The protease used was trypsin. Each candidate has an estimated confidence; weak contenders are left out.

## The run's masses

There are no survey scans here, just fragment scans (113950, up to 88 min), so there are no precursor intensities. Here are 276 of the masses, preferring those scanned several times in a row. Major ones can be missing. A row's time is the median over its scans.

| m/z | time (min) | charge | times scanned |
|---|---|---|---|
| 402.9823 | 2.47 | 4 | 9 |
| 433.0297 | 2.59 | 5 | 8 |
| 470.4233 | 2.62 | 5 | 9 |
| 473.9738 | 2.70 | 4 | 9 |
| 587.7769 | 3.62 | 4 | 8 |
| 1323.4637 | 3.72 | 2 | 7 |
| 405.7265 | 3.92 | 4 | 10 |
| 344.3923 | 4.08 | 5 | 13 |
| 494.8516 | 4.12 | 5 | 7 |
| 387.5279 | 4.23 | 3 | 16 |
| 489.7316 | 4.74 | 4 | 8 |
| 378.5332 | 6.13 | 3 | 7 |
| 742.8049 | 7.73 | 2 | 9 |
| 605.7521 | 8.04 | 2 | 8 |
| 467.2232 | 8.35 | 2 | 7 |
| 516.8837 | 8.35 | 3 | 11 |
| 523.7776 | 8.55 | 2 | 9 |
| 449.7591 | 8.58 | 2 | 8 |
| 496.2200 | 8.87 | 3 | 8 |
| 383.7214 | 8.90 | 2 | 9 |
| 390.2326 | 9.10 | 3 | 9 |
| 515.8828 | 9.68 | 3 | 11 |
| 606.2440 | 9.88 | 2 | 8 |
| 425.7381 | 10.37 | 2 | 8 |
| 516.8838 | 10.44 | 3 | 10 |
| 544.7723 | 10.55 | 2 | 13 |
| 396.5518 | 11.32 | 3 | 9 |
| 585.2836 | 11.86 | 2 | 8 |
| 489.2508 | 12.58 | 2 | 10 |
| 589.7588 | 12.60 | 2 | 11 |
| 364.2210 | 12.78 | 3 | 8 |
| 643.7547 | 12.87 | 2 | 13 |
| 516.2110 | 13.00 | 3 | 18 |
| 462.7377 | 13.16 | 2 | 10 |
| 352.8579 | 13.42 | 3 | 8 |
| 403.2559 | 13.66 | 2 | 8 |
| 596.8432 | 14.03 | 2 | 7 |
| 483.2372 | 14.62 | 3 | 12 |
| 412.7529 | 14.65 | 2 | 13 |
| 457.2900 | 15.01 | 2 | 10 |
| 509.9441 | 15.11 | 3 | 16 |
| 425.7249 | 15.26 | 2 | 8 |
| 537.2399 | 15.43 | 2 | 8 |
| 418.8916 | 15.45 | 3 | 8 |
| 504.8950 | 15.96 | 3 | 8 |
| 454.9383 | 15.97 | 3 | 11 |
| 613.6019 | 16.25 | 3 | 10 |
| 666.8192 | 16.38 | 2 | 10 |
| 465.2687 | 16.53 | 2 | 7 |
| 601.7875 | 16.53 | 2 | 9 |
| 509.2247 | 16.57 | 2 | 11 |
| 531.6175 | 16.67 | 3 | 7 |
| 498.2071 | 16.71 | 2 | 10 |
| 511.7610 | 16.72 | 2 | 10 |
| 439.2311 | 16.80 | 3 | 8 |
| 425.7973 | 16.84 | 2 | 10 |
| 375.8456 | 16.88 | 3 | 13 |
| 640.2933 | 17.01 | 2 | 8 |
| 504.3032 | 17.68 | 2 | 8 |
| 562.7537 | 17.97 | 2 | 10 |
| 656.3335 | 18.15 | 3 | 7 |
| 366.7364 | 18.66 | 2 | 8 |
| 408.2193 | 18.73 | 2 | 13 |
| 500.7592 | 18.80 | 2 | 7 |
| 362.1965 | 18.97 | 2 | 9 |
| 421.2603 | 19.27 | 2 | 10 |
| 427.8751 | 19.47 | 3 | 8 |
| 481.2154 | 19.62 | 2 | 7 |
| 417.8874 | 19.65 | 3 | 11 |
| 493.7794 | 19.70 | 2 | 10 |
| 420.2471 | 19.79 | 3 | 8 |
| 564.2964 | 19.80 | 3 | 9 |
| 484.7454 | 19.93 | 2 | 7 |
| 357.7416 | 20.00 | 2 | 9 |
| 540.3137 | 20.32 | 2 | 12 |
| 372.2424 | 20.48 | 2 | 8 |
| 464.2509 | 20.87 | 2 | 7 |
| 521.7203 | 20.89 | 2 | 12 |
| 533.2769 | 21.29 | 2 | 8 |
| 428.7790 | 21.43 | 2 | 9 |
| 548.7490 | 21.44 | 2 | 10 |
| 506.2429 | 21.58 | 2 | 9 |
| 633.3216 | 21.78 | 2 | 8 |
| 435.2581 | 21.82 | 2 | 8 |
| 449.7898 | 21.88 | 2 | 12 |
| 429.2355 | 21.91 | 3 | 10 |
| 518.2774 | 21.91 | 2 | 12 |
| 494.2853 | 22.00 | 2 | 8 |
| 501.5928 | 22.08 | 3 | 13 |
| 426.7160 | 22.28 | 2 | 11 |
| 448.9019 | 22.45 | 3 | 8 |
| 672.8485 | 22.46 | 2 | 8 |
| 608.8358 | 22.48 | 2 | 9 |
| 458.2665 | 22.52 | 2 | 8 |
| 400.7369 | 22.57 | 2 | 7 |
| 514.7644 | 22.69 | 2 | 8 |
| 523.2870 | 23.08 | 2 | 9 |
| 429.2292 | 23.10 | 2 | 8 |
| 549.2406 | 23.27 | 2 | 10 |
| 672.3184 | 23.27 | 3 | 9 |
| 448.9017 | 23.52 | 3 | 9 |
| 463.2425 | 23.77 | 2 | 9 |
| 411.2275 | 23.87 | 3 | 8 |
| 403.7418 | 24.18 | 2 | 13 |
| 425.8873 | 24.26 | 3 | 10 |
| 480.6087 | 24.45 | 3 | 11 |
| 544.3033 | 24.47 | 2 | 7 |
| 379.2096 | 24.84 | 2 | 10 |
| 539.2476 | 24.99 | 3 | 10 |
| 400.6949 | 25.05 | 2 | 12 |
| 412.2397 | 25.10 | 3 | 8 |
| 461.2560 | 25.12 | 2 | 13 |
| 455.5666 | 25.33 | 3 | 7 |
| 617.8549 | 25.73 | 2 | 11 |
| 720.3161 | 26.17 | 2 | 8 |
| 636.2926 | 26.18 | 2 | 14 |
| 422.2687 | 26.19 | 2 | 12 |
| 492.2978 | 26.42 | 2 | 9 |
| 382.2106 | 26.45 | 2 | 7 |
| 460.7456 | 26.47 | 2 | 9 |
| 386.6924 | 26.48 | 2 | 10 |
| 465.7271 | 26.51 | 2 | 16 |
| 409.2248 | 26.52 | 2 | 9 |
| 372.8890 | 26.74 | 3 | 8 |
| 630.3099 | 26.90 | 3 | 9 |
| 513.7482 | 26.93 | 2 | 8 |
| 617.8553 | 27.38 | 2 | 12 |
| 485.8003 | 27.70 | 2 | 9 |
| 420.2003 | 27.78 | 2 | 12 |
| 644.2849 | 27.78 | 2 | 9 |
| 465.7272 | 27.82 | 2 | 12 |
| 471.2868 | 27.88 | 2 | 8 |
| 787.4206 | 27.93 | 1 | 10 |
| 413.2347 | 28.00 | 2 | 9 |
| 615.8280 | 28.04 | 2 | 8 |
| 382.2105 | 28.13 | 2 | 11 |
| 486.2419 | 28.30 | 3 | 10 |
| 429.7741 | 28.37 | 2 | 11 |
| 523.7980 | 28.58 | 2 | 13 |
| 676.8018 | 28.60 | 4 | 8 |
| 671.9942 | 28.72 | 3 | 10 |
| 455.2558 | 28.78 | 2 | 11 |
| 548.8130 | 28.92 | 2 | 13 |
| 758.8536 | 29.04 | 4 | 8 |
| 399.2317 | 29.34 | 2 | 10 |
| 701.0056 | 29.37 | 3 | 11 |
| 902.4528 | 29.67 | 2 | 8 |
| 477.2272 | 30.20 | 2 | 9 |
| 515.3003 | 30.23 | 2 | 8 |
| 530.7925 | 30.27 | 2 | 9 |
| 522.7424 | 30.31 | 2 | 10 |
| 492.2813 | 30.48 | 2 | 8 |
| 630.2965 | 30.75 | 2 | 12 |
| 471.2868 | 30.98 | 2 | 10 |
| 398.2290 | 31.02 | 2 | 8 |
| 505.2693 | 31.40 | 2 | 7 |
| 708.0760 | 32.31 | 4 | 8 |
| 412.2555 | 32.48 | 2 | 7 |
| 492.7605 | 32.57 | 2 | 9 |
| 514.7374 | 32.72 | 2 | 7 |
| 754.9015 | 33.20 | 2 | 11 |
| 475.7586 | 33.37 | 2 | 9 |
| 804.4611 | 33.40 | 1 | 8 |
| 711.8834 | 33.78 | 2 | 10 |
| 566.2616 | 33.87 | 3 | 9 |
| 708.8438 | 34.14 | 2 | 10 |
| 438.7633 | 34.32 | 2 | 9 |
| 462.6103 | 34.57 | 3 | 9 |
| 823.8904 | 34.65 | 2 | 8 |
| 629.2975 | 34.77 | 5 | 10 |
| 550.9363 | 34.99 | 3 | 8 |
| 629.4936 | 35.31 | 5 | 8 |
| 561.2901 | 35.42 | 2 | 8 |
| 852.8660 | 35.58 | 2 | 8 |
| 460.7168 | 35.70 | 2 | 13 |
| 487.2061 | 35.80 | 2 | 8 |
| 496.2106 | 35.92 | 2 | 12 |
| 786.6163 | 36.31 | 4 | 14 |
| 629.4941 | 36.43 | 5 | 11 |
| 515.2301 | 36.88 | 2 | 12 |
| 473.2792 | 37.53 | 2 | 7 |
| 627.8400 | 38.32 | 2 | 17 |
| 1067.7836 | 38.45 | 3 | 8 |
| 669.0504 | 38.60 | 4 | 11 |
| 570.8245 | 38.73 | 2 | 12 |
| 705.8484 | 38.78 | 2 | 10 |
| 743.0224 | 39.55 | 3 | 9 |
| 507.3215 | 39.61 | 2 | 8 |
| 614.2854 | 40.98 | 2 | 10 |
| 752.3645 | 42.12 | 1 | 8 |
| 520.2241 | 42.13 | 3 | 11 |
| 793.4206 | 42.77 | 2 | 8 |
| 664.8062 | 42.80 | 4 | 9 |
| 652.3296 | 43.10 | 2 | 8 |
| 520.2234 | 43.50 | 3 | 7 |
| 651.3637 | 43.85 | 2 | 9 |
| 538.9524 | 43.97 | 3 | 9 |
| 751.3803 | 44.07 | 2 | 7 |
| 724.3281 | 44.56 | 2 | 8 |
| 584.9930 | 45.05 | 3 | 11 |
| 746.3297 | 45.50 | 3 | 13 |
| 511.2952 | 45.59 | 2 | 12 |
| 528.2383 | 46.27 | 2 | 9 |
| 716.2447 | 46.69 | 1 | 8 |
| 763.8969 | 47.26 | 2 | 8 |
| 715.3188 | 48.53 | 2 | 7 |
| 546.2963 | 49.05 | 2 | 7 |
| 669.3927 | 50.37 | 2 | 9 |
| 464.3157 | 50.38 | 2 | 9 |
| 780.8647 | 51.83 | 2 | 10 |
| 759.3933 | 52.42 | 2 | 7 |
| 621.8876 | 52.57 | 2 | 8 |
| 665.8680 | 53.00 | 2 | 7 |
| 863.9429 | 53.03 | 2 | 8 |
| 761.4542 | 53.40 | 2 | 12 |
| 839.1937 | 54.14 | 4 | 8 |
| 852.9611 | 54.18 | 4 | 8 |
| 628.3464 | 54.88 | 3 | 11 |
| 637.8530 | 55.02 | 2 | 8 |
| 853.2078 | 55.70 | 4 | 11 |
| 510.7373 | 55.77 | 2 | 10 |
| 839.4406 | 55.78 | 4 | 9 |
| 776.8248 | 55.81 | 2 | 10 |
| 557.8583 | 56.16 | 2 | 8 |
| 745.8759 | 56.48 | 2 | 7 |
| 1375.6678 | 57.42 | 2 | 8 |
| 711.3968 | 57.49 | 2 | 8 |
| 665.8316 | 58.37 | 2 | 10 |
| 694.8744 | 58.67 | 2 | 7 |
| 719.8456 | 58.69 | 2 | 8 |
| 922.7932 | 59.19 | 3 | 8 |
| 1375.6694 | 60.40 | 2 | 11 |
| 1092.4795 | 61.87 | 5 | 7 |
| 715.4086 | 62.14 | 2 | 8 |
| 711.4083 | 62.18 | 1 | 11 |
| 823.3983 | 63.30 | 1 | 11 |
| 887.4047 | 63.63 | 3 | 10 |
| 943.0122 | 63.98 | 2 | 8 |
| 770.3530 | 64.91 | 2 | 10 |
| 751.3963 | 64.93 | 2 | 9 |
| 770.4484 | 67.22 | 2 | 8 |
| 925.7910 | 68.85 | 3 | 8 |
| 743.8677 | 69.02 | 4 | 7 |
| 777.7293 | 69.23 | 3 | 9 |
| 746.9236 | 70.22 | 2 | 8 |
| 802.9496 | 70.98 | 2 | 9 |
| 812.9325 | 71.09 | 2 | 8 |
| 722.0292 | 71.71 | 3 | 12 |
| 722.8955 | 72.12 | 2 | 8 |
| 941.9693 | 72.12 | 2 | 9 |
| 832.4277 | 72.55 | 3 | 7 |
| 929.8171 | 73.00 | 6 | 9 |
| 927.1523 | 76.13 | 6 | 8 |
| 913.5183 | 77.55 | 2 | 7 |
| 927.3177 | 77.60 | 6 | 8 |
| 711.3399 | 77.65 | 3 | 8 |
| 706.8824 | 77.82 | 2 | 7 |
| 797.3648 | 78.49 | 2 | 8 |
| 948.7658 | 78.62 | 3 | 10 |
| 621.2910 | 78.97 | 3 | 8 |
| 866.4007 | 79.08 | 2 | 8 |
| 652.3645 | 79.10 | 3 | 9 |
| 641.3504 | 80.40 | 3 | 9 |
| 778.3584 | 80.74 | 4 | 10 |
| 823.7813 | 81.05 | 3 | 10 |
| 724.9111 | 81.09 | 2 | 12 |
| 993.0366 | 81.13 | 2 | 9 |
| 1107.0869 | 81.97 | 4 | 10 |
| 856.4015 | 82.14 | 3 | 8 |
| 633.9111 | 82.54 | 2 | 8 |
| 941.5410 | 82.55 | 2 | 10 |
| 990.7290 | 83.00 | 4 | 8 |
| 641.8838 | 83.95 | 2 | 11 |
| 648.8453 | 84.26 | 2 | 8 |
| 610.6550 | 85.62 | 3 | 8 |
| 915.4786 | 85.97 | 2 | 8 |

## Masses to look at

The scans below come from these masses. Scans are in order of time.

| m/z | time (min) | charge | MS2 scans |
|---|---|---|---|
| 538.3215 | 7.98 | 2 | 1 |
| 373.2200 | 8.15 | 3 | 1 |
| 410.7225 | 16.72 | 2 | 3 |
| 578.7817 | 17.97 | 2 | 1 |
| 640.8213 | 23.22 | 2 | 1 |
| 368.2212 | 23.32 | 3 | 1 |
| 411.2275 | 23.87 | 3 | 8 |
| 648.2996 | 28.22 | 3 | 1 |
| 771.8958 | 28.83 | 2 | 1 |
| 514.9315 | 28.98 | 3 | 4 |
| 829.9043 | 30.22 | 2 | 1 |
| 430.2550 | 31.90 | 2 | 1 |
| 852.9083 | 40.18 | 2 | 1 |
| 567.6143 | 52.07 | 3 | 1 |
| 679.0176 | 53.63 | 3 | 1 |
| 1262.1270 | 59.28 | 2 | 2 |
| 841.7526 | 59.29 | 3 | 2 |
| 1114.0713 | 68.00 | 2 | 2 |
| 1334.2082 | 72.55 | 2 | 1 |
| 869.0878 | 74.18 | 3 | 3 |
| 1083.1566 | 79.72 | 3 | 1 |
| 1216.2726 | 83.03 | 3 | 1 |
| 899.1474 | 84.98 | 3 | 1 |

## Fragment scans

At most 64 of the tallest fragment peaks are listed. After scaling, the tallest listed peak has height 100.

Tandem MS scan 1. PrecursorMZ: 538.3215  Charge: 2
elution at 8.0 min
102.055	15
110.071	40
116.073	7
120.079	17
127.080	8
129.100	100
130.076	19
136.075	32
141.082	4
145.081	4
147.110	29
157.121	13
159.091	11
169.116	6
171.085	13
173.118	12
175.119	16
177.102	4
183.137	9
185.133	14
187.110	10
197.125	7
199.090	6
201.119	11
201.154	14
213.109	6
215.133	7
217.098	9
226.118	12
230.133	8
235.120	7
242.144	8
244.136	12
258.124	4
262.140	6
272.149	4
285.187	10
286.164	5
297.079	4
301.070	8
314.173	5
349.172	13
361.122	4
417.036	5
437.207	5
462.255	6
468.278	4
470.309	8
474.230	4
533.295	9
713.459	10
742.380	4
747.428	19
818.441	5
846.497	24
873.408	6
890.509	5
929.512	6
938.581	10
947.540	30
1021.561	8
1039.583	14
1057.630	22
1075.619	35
Annotation:
y2+: 262.140
y3+: 349.172
y4+: 462.255
y5+: 533.295
y7+: 747.428
y8+: 846.497
y9+: 947.540
Possible sequences:
#1 KTVTLAISDK - 0.90

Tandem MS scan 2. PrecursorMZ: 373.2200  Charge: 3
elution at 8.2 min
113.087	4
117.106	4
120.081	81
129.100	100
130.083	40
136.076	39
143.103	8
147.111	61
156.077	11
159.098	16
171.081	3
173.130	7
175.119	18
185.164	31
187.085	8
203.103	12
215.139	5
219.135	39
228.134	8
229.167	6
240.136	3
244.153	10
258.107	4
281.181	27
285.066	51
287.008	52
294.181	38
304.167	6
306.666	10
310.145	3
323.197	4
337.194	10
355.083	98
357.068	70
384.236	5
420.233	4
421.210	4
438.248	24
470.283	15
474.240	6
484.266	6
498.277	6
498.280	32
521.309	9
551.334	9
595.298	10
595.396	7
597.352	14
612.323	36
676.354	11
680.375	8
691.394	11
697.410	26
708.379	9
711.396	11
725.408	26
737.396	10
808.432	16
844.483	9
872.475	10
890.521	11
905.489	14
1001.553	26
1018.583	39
Annotation:
y1+: 147.111
y2+: 294.181
y4+: 521.309
y7+: 890.521
y8+: 1018.583
b2+: 228.134
b3+: 384.236
b4+: 498.277
b5+: 597.352
b6+: 711.396
y8-NH3+: 1001.553
a4+: 470.283
internal RNVN: 484.266
internal QRNV: 498.280
Imm-F: 120.081
Possible sequences:
#1 VQRNVNIFK - 0.99

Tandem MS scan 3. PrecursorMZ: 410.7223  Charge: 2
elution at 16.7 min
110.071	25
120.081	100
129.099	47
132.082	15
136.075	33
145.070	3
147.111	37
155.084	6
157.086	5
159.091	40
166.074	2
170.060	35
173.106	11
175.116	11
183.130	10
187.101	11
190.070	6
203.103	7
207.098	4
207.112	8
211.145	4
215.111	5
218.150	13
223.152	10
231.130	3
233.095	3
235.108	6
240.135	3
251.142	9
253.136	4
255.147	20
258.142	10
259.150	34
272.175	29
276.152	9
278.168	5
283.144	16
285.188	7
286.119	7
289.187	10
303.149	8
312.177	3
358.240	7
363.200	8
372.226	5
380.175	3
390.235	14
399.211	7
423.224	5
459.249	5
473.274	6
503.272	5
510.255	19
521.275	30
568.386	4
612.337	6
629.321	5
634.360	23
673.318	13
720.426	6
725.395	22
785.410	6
Annotation:
y1+: 147.111
y2+: 218.150
y3+: 289.187
y4+: 390.235
y5+: 521.275
y6+: 634.360
y4-H2O+: 372.226
a2+: 272.175
Imm-W: 159.091
Possible sequences:
#1 WIMTAAK - 0.99

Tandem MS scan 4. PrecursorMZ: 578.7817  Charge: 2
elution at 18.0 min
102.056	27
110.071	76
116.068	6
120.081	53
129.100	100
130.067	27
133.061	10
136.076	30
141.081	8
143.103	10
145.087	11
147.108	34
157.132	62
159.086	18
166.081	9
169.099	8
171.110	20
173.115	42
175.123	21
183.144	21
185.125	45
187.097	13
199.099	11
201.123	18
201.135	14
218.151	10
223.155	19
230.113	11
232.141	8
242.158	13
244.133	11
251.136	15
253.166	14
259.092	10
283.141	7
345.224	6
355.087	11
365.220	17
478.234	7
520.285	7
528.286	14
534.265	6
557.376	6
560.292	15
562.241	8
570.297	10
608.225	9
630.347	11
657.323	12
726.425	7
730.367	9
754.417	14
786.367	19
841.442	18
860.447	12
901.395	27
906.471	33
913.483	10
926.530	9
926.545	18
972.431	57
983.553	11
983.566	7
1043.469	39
Annotation:
y2+: 218.151
y3+: 365.220
y4+: 528.286
y5+: 657.323
y6+: 786.367
y7+: 901.395
y8+: 972.431
y9+: 1043.469
y2-NH3+: 201.123
a2+: 157.132
Imm-E: 102.056
Imm-F: 120.081
Imm-Y: 136.076
Possible sequences:
#1 LAADEEYFAK - 0.99

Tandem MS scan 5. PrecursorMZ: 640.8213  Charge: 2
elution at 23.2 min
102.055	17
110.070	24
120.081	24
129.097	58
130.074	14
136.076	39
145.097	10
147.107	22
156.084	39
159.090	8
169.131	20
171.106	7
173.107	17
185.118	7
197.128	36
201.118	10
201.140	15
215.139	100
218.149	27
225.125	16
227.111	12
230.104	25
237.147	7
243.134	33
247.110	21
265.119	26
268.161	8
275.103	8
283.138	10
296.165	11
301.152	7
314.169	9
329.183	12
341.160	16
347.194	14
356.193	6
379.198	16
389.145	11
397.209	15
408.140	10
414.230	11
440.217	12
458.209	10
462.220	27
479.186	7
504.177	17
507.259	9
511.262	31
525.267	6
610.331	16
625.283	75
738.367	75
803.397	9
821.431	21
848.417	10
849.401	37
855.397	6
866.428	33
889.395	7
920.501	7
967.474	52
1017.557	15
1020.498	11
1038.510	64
Annotation:
y2+: 218.149
y3+: 347.194
y4+: 462.220
y5+: 625.283
y6+: 738.367
y7+: 866.428
y8+: 967.474
y9+: 1038.510
b2+: 243.134
b3+: 314.169
y3-H2O+: 329.183
y7-H2O+: 848.417
y7-NH3+: 849.401
y9-H2O+: 1020.498
b2-H2O+: 225.125
b4-H2O+: 397.209
b5-H2O+: 525.267
a1+: 102.055
a2+: 215.139
internal ATQ-H2O: 283.138
internal ATQ: 301.152
internal YDE: 408.140
Imm-Y: 136.076
Possible sequences:
#1 ELATQIYDEAK - 0.99

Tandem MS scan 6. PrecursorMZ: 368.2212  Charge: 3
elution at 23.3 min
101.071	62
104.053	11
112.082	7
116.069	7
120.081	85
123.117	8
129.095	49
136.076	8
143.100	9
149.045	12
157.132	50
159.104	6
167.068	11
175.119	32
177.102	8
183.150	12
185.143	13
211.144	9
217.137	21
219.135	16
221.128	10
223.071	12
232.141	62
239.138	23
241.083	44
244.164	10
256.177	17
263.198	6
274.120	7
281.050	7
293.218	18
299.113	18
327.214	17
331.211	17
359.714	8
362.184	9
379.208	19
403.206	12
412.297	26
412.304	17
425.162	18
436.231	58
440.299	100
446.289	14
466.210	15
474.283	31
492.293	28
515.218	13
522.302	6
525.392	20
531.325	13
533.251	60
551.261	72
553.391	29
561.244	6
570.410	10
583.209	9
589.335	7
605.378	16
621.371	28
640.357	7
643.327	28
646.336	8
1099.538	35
Annotation:
y1+: 175.119
y2+: 232.141
y3+: 379.208
y4+: 436.231
b2+: 256.177
b4+: 440.299
b5+: 553.391
y3-NH3+: 362.184
y5-NH3+: 533.251
y6-NH3+: 646.336
b2-NH3++: 120.081
a4+: 412.304
Possible sequences:
#1 VRIAINGFGR - 0.99

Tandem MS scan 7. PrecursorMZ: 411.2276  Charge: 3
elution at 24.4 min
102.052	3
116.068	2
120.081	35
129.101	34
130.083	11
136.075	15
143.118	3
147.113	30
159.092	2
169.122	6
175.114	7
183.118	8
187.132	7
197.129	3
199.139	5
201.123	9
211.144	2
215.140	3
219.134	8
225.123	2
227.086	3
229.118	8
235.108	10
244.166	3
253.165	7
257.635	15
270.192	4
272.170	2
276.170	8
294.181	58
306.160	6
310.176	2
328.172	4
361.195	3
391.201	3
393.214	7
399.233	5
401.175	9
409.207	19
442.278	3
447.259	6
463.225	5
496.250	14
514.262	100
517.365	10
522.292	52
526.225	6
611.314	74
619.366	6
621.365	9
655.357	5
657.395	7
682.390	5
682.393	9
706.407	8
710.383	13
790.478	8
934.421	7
Annotation:
y1+: 147.113
y2+: 294.181
y3+: 409.207
y4+: 522.292
y5+: 621.365
b2+: 270.192
b3+: 399.233
b4+: 514.262
b4++: 257.635
b5+: 611.314
b5++: 306.160
b6+: 710.383
y1-H2O+: 129.101
y2-H2O+: 276.170
y3-H2O+: 391.201
b2-NH3+: 253.165
b4-H2O+: 496.250
a6+: 682.390
internal PV: 197.129
internal LD-CO: 201.123
internal LD: 229.118
internal RED: 401.175
Imm-F: 120.081
Possible sequences:
#1 IREDPVLDFK - 0.99

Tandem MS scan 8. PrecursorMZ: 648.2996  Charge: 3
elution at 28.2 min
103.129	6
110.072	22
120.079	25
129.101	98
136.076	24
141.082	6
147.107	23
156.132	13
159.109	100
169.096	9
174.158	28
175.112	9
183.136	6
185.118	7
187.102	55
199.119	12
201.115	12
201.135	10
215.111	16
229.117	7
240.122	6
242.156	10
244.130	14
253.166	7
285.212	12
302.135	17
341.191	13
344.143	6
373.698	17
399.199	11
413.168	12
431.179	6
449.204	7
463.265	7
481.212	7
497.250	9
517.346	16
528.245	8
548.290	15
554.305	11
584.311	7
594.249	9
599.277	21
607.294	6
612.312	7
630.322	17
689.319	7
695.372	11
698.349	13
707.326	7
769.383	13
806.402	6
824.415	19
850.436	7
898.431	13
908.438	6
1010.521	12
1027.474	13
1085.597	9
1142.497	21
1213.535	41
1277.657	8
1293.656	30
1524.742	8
Annotation:
y3+: 399.199
y4+: 528.245
y5+: 599.277
y6+: 698.349
y7+: 769.383
y8+: 898.431
y9+: 1027.474
y10+: 1142.497
y11+: 1213.535
y13++: 707.326
b3+: 302.135
y1-H2O+: 129.101
y2-H2O+: 244.130
b2-H2O+: 169.096
internal DVE: 344.143
internal DVES: 431.179
Imm-H: 110.072
Possible sequences:
#1 SVDVESIADEEAVAEHDK - 0.98

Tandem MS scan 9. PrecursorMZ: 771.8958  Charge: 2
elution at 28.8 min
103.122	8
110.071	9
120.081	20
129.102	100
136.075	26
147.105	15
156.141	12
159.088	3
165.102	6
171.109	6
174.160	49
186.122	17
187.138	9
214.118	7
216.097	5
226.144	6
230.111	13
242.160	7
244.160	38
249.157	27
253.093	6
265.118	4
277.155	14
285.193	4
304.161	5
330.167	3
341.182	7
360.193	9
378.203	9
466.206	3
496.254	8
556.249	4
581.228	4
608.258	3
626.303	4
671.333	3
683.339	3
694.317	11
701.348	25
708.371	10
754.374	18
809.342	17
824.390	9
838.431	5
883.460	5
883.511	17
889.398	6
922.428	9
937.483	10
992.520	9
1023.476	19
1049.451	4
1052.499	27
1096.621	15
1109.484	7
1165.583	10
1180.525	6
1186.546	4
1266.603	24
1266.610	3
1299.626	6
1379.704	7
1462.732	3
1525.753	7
Annotation:
y4+: 496.254
y7+: 824.390
y8+: 937.483
y9+: 1052.499
y10+: 1165.583
b2+: 277.155
b3+: 378.203
b11+: 1299.626
y1-H2O+: 129.102
y3-H2O+: 341.182
b3-H2O+: 360.193
a2+: 249.157
internal TID: 330.167
internal DNVH: 466.206
Imm-H: 110.071
Imm-Y: 136.075
Possible sequences:
#1 IYTIDLDNVHDPK - 0.99

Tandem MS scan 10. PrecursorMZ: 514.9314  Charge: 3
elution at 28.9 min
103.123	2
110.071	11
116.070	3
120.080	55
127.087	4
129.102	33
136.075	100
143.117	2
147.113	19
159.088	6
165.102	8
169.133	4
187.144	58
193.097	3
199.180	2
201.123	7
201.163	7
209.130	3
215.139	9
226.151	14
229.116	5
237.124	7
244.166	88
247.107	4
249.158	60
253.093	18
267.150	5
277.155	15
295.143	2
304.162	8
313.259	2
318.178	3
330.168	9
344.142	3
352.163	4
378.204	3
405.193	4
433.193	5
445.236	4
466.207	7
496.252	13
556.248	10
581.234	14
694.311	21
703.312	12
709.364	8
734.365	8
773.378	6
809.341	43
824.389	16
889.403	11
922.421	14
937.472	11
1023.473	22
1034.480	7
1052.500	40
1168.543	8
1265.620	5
The same neutral mass as scan 9, in a different charge state and at about the same time. Shared peaks include that scan's b2+, b3+, y4+, y7+, y8+ and y9+.
Annotation:
y1+: 147.113
y2+: 244.166
y4+: 496.252
y6+: 709.364
y7+: 824.389
y8+: 937.472
y9+: 1052.500
b2+: 277.155
b3+: 378.204
y1-H2O+: 129.102
y9-H2O+: 1034.480
a2+: 249.158
internal TI-CO: 187.144
internal ID-CO: 201.123
internal TI: 215.139
internal ID: 229.116
internal HD: 253.093
internal TID: 330.168
internal DLD: 344.142
internal VHD: 352.163
internal DNVH: 466.207
Imm-H: 110.071
Imm-Y: 136.075
Possible sequences:
#1 IYTIDLDNVHDPK - 0.99

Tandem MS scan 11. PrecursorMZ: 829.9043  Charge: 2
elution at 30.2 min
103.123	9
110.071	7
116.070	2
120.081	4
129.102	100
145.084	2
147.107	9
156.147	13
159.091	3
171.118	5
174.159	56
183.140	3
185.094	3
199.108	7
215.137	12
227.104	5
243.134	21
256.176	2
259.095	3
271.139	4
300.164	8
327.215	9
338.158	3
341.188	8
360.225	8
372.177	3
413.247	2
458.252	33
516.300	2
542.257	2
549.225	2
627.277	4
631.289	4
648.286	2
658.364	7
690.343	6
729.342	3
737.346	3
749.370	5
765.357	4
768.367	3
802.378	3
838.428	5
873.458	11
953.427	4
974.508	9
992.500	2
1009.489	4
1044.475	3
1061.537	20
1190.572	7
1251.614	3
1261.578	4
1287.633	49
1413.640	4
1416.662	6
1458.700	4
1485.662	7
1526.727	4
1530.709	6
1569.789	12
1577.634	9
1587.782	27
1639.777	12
Annotation:
y3+: 458.252
y5+: 658.364
y7+: 873.458
y8+: 974.508
y9+: 1061.537
y10+: 1190.572
y11+: 1287.633
b2+: 243.134
b3+: 372.177
a2+: 215.137
Imm-W: 159.091
Possible sequences:
#1 LEEPESTSQSIPWR - 0.99

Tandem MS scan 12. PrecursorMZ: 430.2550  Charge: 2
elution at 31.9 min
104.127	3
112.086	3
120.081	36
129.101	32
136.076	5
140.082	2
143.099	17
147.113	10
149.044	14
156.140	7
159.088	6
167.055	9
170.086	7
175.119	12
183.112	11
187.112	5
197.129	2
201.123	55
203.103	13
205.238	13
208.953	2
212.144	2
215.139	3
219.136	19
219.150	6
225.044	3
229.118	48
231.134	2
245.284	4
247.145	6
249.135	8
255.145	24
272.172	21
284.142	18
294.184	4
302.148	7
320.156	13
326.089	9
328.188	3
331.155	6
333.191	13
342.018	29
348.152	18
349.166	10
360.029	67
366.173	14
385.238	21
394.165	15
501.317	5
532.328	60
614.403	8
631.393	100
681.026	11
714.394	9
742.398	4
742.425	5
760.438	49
Annotation:
y1+: 175.119
y2+: 272.172
y4+: 532.328
y5+: 631.393
y6+: 760.438
b2+: 229.118
b3+: 328.188
y2-NH3+: 255.145
y6-H2O+: 742.425
a2+: 201.123
internal VF-CO: 219.150
internal VF: 247.145
Imm-R-NH3: 112.086
Imm-F: 120.081
Possible sequences:
#1 VEVFLPR - 0.98

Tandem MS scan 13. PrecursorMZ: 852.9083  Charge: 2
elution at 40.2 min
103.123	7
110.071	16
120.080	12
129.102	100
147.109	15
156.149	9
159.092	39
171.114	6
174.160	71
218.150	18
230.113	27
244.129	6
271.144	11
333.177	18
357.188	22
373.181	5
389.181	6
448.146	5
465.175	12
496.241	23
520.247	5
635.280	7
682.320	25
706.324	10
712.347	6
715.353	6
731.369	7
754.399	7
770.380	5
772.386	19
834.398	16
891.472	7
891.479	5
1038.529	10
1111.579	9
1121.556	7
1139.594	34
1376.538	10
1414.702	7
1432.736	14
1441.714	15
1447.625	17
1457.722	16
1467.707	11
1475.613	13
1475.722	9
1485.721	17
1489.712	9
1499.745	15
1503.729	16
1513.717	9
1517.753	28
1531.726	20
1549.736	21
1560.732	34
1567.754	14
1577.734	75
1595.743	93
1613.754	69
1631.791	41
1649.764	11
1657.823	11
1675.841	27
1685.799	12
Annotation: nothing assigned
Possible sequences: no reliable match

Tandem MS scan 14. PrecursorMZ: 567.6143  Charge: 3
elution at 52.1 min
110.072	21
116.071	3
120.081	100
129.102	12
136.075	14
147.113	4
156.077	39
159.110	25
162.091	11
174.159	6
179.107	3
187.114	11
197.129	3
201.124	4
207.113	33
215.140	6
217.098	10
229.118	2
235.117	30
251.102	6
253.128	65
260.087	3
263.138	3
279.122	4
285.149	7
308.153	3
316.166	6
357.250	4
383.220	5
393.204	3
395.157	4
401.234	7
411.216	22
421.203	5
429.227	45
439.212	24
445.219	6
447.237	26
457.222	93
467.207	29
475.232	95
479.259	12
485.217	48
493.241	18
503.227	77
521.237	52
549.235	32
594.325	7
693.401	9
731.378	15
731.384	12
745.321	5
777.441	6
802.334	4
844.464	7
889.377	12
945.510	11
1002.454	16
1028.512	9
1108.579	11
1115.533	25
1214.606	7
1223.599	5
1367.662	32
Annotation: nothing assigned
Possible sequences: no peptide assigned

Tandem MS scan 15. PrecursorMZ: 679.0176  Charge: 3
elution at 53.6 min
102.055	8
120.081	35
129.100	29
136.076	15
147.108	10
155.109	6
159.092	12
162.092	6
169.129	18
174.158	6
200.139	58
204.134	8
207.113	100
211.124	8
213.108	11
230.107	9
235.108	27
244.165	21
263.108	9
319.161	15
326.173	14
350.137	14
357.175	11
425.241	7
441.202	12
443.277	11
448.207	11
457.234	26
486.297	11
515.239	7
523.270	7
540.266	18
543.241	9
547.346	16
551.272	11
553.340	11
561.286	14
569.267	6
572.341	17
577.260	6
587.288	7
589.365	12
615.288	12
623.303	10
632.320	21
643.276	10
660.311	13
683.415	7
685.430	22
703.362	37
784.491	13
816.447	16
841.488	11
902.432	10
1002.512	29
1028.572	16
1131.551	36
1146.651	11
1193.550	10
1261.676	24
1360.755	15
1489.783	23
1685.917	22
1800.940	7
Annotation:
y2+: 244.165
y5+: 572.341
y6+: 685.430
y7+: 784.491
y10+: 1146.651
y11+: 1261.676
y12+: 1360.755
y13+: 1489.783
y15+: 1685.917
y16+: 1800.940
b2+: 235.108
b3+: 350.137
a2+: 207.113
internal PVE: 326.173
internal PVEV: 425.241
internal DPVE: 441.202
internal PVEVD: 540.266
Imm-E: 102.055
Imm-F: 120.081
Possible sequences:
#1 SFDPVEVDFSQVIEAKPK - 0.99

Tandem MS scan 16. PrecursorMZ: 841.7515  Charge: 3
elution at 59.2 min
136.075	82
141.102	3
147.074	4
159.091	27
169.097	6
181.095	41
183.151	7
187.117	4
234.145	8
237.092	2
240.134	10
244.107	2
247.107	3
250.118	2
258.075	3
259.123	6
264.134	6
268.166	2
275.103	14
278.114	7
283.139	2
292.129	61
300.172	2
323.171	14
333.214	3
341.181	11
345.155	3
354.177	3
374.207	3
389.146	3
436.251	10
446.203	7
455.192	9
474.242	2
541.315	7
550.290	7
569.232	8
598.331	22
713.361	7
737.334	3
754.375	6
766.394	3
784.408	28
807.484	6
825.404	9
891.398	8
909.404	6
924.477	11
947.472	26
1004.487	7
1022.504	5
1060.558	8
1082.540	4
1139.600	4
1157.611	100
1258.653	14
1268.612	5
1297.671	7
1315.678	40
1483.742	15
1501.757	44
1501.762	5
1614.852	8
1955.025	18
Annotation:
y2+: 234.145
y3+: 333.214
y5+: 541.315
y6+: 598.331
y7+: 784.408
y8+: 947.472
y8++: 474.242
y9+: 1060.558
y10+: 1157.611
y11+: 1258.653
y12+: 1315.678
y13+: 1501.757
y14+: 1614.852
y18+: 1955.025
b2+: 292.129
b3+: 455.192
b4+: 569.232
b6+: 737.334
b8+: 909.404
b9+: 1022.504
y7-H2O+: 766.394
y10-H2O+: 1139.600
y12-H2O+: 1297.671
y13-H2O+: 1483.742
b2-NH3+: 275.103
b8-H2O+: 891.398
b9-H2O+: 1004.487
a2+: 264.134
internal PA-CO: 141.102
internal PA: 169.097
internal PAA: 240.134
internal WG: 244.107
internal YN-CO: 250.118
internal YN: 278.114
internal NPA: 283.139
internal IW: 300.172
internal PAAT: 341.181
internal WGT: 345.155
internal NPAA: 354.177
internal PLY: 374.207
internal YNPA: 446.203
Imm-Y: 136.075
Imm-W: 159.091
Possible sequences:
#1 YQYNPAATIWGTPLYWGHAVSK - 0.99

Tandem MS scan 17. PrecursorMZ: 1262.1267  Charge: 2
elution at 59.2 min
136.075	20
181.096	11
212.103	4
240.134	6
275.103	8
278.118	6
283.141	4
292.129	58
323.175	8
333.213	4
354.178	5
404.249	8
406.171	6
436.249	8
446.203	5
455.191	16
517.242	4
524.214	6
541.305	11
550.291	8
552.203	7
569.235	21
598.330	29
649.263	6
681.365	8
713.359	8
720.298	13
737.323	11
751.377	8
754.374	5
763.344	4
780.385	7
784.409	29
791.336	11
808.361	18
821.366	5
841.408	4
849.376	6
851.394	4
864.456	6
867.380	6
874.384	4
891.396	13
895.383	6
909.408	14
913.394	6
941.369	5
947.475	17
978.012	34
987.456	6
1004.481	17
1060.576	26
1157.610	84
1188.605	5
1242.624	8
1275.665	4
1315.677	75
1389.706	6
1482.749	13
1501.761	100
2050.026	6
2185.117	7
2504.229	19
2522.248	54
The same neutral mass as scan 16, at another charge and at about the same time. Recurring here: scan 16's y3+, y5+, y6+, y7+, y8+, y10+, y12+ and y13+.
Annotation:
y3+: 333.213
y4+: 404.249
y5+: 541.305
y6+: 598.330
y7+: 784.409
y8+: 947.475
y10+: 1157.610
y12+: 1315.677
y13+: 1501.761
y13++: 751.377
y18++: 978.012
b2+: 292.129
b3+: 455.191
b4+: 569.235
b6+: 737.323
b7+: 808.361
b8+: 909.408
b2-NH3+: 275.103
b4-NH3+: 552.203
b5-NH3+: 649.263
b6-NH3+: 720.298
b7-NH3+: 791.336
b8-H2O+: 891.396
b9-H2O+: 1004.481
internal NP: 212.103
internal PAA: 240.134
internal NPA: 283.141
internal NPAA: 354.178
internal QYN: 406.171
internal YNPA: 446.203
Imm-Y: 136.075
Possible sequences:
#1 YQYNPAATIWGTPLYWGHAVSK - 0.99

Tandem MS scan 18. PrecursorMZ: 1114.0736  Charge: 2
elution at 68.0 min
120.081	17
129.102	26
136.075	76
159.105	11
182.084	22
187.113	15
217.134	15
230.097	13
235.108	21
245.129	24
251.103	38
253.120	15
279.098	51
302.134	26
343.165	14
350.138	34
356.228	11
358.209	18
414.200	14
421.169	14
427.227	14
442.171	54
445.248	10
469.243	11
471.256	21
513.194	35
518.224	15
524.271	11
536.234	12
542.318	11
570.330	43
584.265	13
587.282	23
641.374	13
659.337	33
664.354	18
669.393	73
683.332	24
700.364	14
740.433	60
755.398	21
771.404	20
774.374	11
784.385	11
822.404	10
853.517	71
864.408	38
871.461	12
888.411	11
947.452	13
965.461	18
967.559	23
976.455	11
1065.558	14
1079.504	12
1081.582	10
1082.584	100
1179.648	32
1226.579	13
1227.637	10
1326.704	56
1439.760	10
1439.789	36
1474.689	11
Annotation:
y1+: 182.084
y2+: 253.120
b3+: 356.228
b4+: 471.256
b5+: 570.330
b6+: 669.393
b7+: 740.433
b8+: 853.517
b9+: 967.559
b10+: 1082.584
b11+: 1179.648
b12+: 1326.704
b13+: 1439.789
y2-H2O+: 235.108
b10-NH3+: 1065.558
b14-NH3++: 755.398
internal PF-CO: 217.134
internal PF: 245.129
internal DY-CO: 251.103
internal DY: 279.098
internal SVD: 302.134
internal NID: 343.165
internal DYA: 350.138
internal AIND: 414.200
internal PFIS: 445.248
internal PFISVD: 659.337
Imm-F: 120.081
Imm-Y: 136.075
Possible sequences:
#1 KNIDVVAINDPFISVDYAAY - 0.99

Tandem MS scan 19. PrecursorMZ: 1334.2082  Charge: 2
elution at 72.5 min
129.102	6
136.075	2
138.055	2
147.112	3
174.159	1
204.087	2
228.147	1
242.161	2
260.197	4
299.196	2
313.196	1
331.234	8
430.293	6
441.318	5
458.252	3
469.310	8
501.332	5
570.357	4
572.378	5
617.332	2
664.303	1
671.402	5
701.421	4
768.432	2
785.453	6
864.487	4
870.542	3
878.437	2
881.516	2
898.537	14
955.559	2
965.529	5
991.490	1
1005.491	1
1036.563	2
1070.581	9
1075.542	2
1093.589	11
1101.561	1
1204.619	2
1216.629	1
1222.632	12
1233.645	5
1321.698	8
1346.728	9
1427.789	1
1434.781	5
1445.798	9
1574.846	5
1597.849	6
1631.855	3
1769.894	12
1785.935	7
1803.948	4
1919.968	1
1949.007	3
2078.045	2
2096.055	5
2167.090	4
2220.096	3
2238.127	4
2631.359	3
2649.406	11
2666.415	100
Annotation:
y1+: 147.112
y2+: 260.197
y3+: 331.234
y5+: 501.332
y6+: 572.378
y7+: 701.421
y8+: 864.487
y9+: 965.529
y10+: 1036.563
y11+: 1093.589
y12+: 1222.632
y13+: 1321.698
y14+: 1434.781
y15+: 1597.849
y17+: 1769.894
b5+: 469.310
b6+: 570.357
b7+: 671.402
b8+: 785.453
b9+: 898.537
b10+: 955.559
b11+: 1070.581
b12+: 1233.645
b13+: 1346.728
b14+: 1445.798
b15+: 1574.846
b16+: 1631.855
b18+: 1803.948
b20+: 2096.055
b21+: 2167.090
b22+: 2238.127
b24++: 1204.619
y1-H2O+: 129.102
b8-NH3+: 768.432
b9-NH3+: 881.516
b12-NH3+: 1216.629
b14-H2O+: 1427.789
b18-H2O+: 1785.935
b19-H2O+: 1949.007
b20-H2O+: 2078.045
b21-NH3++: 1075.542
b22-H2O+: 2220.096
a5+: 441.318
a9+: 870.542
Imm-Y: 136.075
Possible sequences:
#1 KVAGITTNIGDYLVEGATYEAAVALK - 0.90

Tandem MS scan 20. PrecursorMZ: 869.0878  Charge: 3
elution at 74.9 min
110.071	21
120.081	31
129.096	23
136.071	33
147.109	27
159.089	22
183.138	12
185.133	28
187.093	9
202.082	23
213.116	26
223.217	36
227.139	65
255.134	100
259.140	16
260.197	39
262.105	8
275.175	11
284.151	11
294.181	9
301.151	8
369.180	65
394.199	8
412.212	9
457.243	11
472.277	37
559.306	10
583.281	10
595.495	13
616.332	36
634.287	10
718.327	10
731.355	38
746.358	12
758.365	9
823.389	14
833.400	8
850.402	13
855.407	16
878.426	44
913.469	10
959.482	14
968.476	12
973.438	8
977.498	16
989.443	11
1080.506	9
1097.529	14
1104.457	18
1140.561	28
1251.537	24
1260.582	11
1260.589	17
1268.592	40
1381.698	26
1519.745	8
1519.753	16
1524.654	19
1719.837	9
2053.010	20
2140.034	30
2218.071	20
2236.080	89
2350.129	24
Annotation: nothing assigned
Possible sequences: unidentified

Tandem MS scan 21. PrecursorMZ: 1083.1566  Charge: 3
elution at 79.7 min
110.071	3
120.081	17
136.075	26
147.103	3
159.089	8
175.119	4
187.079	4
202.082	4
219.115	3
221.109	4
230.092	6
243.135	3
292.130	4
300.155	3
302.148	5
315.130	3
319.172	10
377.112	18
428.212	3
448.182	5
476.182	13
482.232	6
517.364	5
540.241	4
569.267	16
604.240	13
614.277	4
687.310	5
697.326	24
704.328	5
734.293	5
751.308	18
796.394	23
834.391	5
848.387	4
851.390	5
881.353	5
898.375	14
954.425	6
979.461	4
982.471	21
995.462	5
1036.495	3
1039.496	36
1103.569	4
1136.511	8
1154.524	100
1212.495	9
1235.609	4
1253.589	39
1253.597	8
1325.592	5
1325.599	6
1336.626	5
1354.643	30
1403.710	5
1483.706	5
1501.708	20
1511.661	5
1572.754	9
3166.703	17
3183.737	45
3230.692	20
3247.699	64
Annotation:
y1+: 175.119
y3+: 319.172
y4+: 482.232
y5+: 569.267
y6+: 697.326
y7+: 796.394
y8+: 982.471
y9+: 1039.496
y10+: 1154.524
y11+: 1253.589
y12+: 1354.643
y13+: 1501.708
y14+: 1572.754
b3+: 377.112
b4+: 476.182
b5+: 604.240
y3-NH3+: 302.148
y10-H2O+: 1136.511
y12-H2O+: 1336.626
y13-H2O+: 1483.706
b5-CH4SO+: 540.241
a2+: 202.082
a4+: 448.182
internal AF: 219.115
internal QY: 292.130
internal GEQ: 315.130
internal GEQI: 428.212
Imm-F: 120.081
Imm-Y: 136.075
Imm-W: 159.089
Possible sequences:
#1 NDM[Oxidation]VQYFGEQINGYAFTVN[Deamidated]GWVQSYGSR - 0.90
#2 NDM[Oxidation]VQFYGEQINGYAFTVN[Deamidated]GWVQSYGSR - 0.05
The order of two neighbouring residues is in doubt.

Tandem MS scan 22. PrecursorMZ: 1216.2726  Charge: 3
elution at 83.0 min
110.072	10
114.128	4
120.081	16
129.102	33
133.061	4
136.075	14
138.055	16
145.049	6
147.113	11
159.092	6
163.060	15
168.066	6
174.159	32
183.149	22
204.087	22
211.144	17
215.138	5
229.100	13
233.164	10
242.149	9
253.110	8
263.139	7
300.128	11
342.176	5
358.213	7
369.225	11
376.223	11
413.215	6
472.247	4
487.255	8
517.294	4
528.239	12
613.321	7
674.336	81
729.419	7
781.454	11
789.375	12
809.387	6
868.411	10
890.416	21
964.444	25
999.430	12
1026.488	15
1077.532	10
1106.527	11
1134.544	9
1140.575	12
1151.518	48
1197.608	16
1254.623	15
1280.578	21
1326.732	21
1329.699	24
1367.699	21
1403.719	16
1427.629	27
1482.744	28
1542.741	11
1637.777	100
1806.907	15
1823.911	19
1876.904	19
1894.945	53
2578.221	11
Annotation:
y1+: 147.113
y6+: 674.336
y7+: 789.375
y8+: 890.416
y11+: 1151.518
y12+: 1280.578
y13+: 1427.629
y15+: 1637.777
b10+: 1140.575
b11+: 1254.623
b12+: 1367.699
b13+: 1482.744
b16+: 1823.911
b17+: 1894.945
y1-H2O+: 129.102
y4-H2O+: 472.247
b16-NH3+: 1806.907
b17-H2O+: 1876.904
a2+: 233.164
internal LP-CO: 183.149
internal LP: 211.144
internal MP: 229.100
internal NNA: 300.128
internal INN: 342.176
internal PIF: 358.213
internal INNA: 413.215
internal PIFE: 487.255
Imm-H: 110.072
Imm-F: 120.081
Possible sequences:
#1 IFSSMPHLINNIDINNALPIFEGGFTDPSDEVK via the M+2 peak - 0.90

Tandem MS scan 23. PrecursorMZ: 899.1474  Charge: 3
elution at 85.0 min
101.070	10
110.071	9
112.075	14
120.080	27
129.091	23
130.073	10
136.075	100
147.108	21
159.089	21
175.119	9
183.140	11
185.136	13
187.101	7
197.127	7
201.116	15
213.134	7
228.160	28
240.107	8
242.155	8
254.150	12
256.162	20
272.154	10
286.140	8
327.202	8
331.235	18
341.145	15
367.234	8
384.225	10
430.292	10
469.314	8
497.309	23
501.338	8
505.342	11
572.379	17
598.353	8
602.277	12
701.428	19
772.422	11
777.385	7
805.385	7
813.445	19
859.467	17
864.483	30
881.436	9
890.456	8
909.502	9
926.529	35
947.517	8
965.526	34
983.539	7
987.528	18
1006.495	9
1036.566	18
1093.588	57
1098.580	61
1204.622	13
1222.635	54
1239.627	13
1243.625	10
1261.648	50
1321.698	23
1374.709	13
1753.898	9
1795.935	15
Annotation:
y3+: 331.235
y5+: 501.338
y6+: 572.379
y7+: 701.428
y8+: 864.483
y9+: 965.526
y10+: 1036.566
y11+: 1093.588
y12+: 1222.635
y13+: 1321.698
b2+: 256.162
b3+: 327.202
b4+: 384.225
b5+: 497.309
b6+: 598.353
b8+: 813.445
b9+: 926.529
b10+: 983.539
b11+: 1098.580
b12+: 1261.648
b13+: 1374.709
y9-H2O+: 947.517
y12-H2O+: 1204.622
b9-NH3+: 909.502
b12-H2O+: 1243.625
a5+: 469.314
internal IGD: 286.140
Imm-Y: 136.075
Possible sequences:
#1 [Formyl]-KVAGITTNIGDYLVEGATYEAAVALK - 0.45
#2 K[Formyl]VAGITTNIGDYLVEGATYEAAVALK - 0.40
These differ only in where the modification sits.

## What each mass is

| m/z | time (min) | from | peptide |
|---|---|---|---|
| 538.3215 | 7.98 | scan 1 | KTVTLAISDK |
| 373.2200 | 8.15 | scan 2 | VQRNVNIFK |
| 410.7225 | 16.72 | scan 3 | WIMTAAK |
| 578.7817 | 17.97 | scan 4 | LAADEEYFAK |
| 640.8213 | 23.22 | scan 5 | ELATQIYDEAK |
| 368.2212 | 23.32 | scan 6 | VRIAINGFGR |
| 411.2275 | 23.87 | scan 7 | IREDPVLDFK |
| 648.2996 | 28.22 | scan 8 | SVDVESIADEEAVAEHDK |
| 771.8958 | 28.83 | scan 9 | IYTIDLDNVHDPK |
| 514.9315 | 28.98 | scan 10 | IYTIDLDNVHDPK |
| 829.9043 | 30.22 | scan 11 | LEEPESTSQSIPWR |
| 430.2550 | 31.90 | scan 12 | VEVFLPR |
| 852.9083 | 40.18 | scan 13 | not assigned |
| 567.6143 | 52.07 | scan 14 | not assigned |
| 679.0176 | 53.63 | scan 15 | SFDPVEVDFSQVIEAKPK |
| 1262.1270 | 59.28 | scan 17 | YQYNPAATIWGTPLYWGHAVSK |
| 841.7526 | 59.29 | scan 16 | YQYNPAATIWGTPLYWGHAVSK |
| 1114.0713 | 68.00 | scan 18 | KNIDVVAINDPFISVDYAAY |
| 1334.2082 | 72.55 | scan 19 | KVAGITTNIGDYLVEGATYEAAVALK |
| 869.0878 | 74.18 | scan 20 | not assigned |
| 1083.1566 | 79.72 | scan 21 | NDM[Oxidation]VQYFGEQINGYAFTVN[Deamidated]GWVQSYGSR |
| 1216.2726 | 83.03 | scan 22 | IFSSMPHLINNIDINNALPIFEGGFTDPSDEVK via the M+2 peak |
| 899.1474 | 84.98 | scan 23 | [Formyl]-KVAGITTNIGDYLVEGATYEAAVALK (site uncertain) |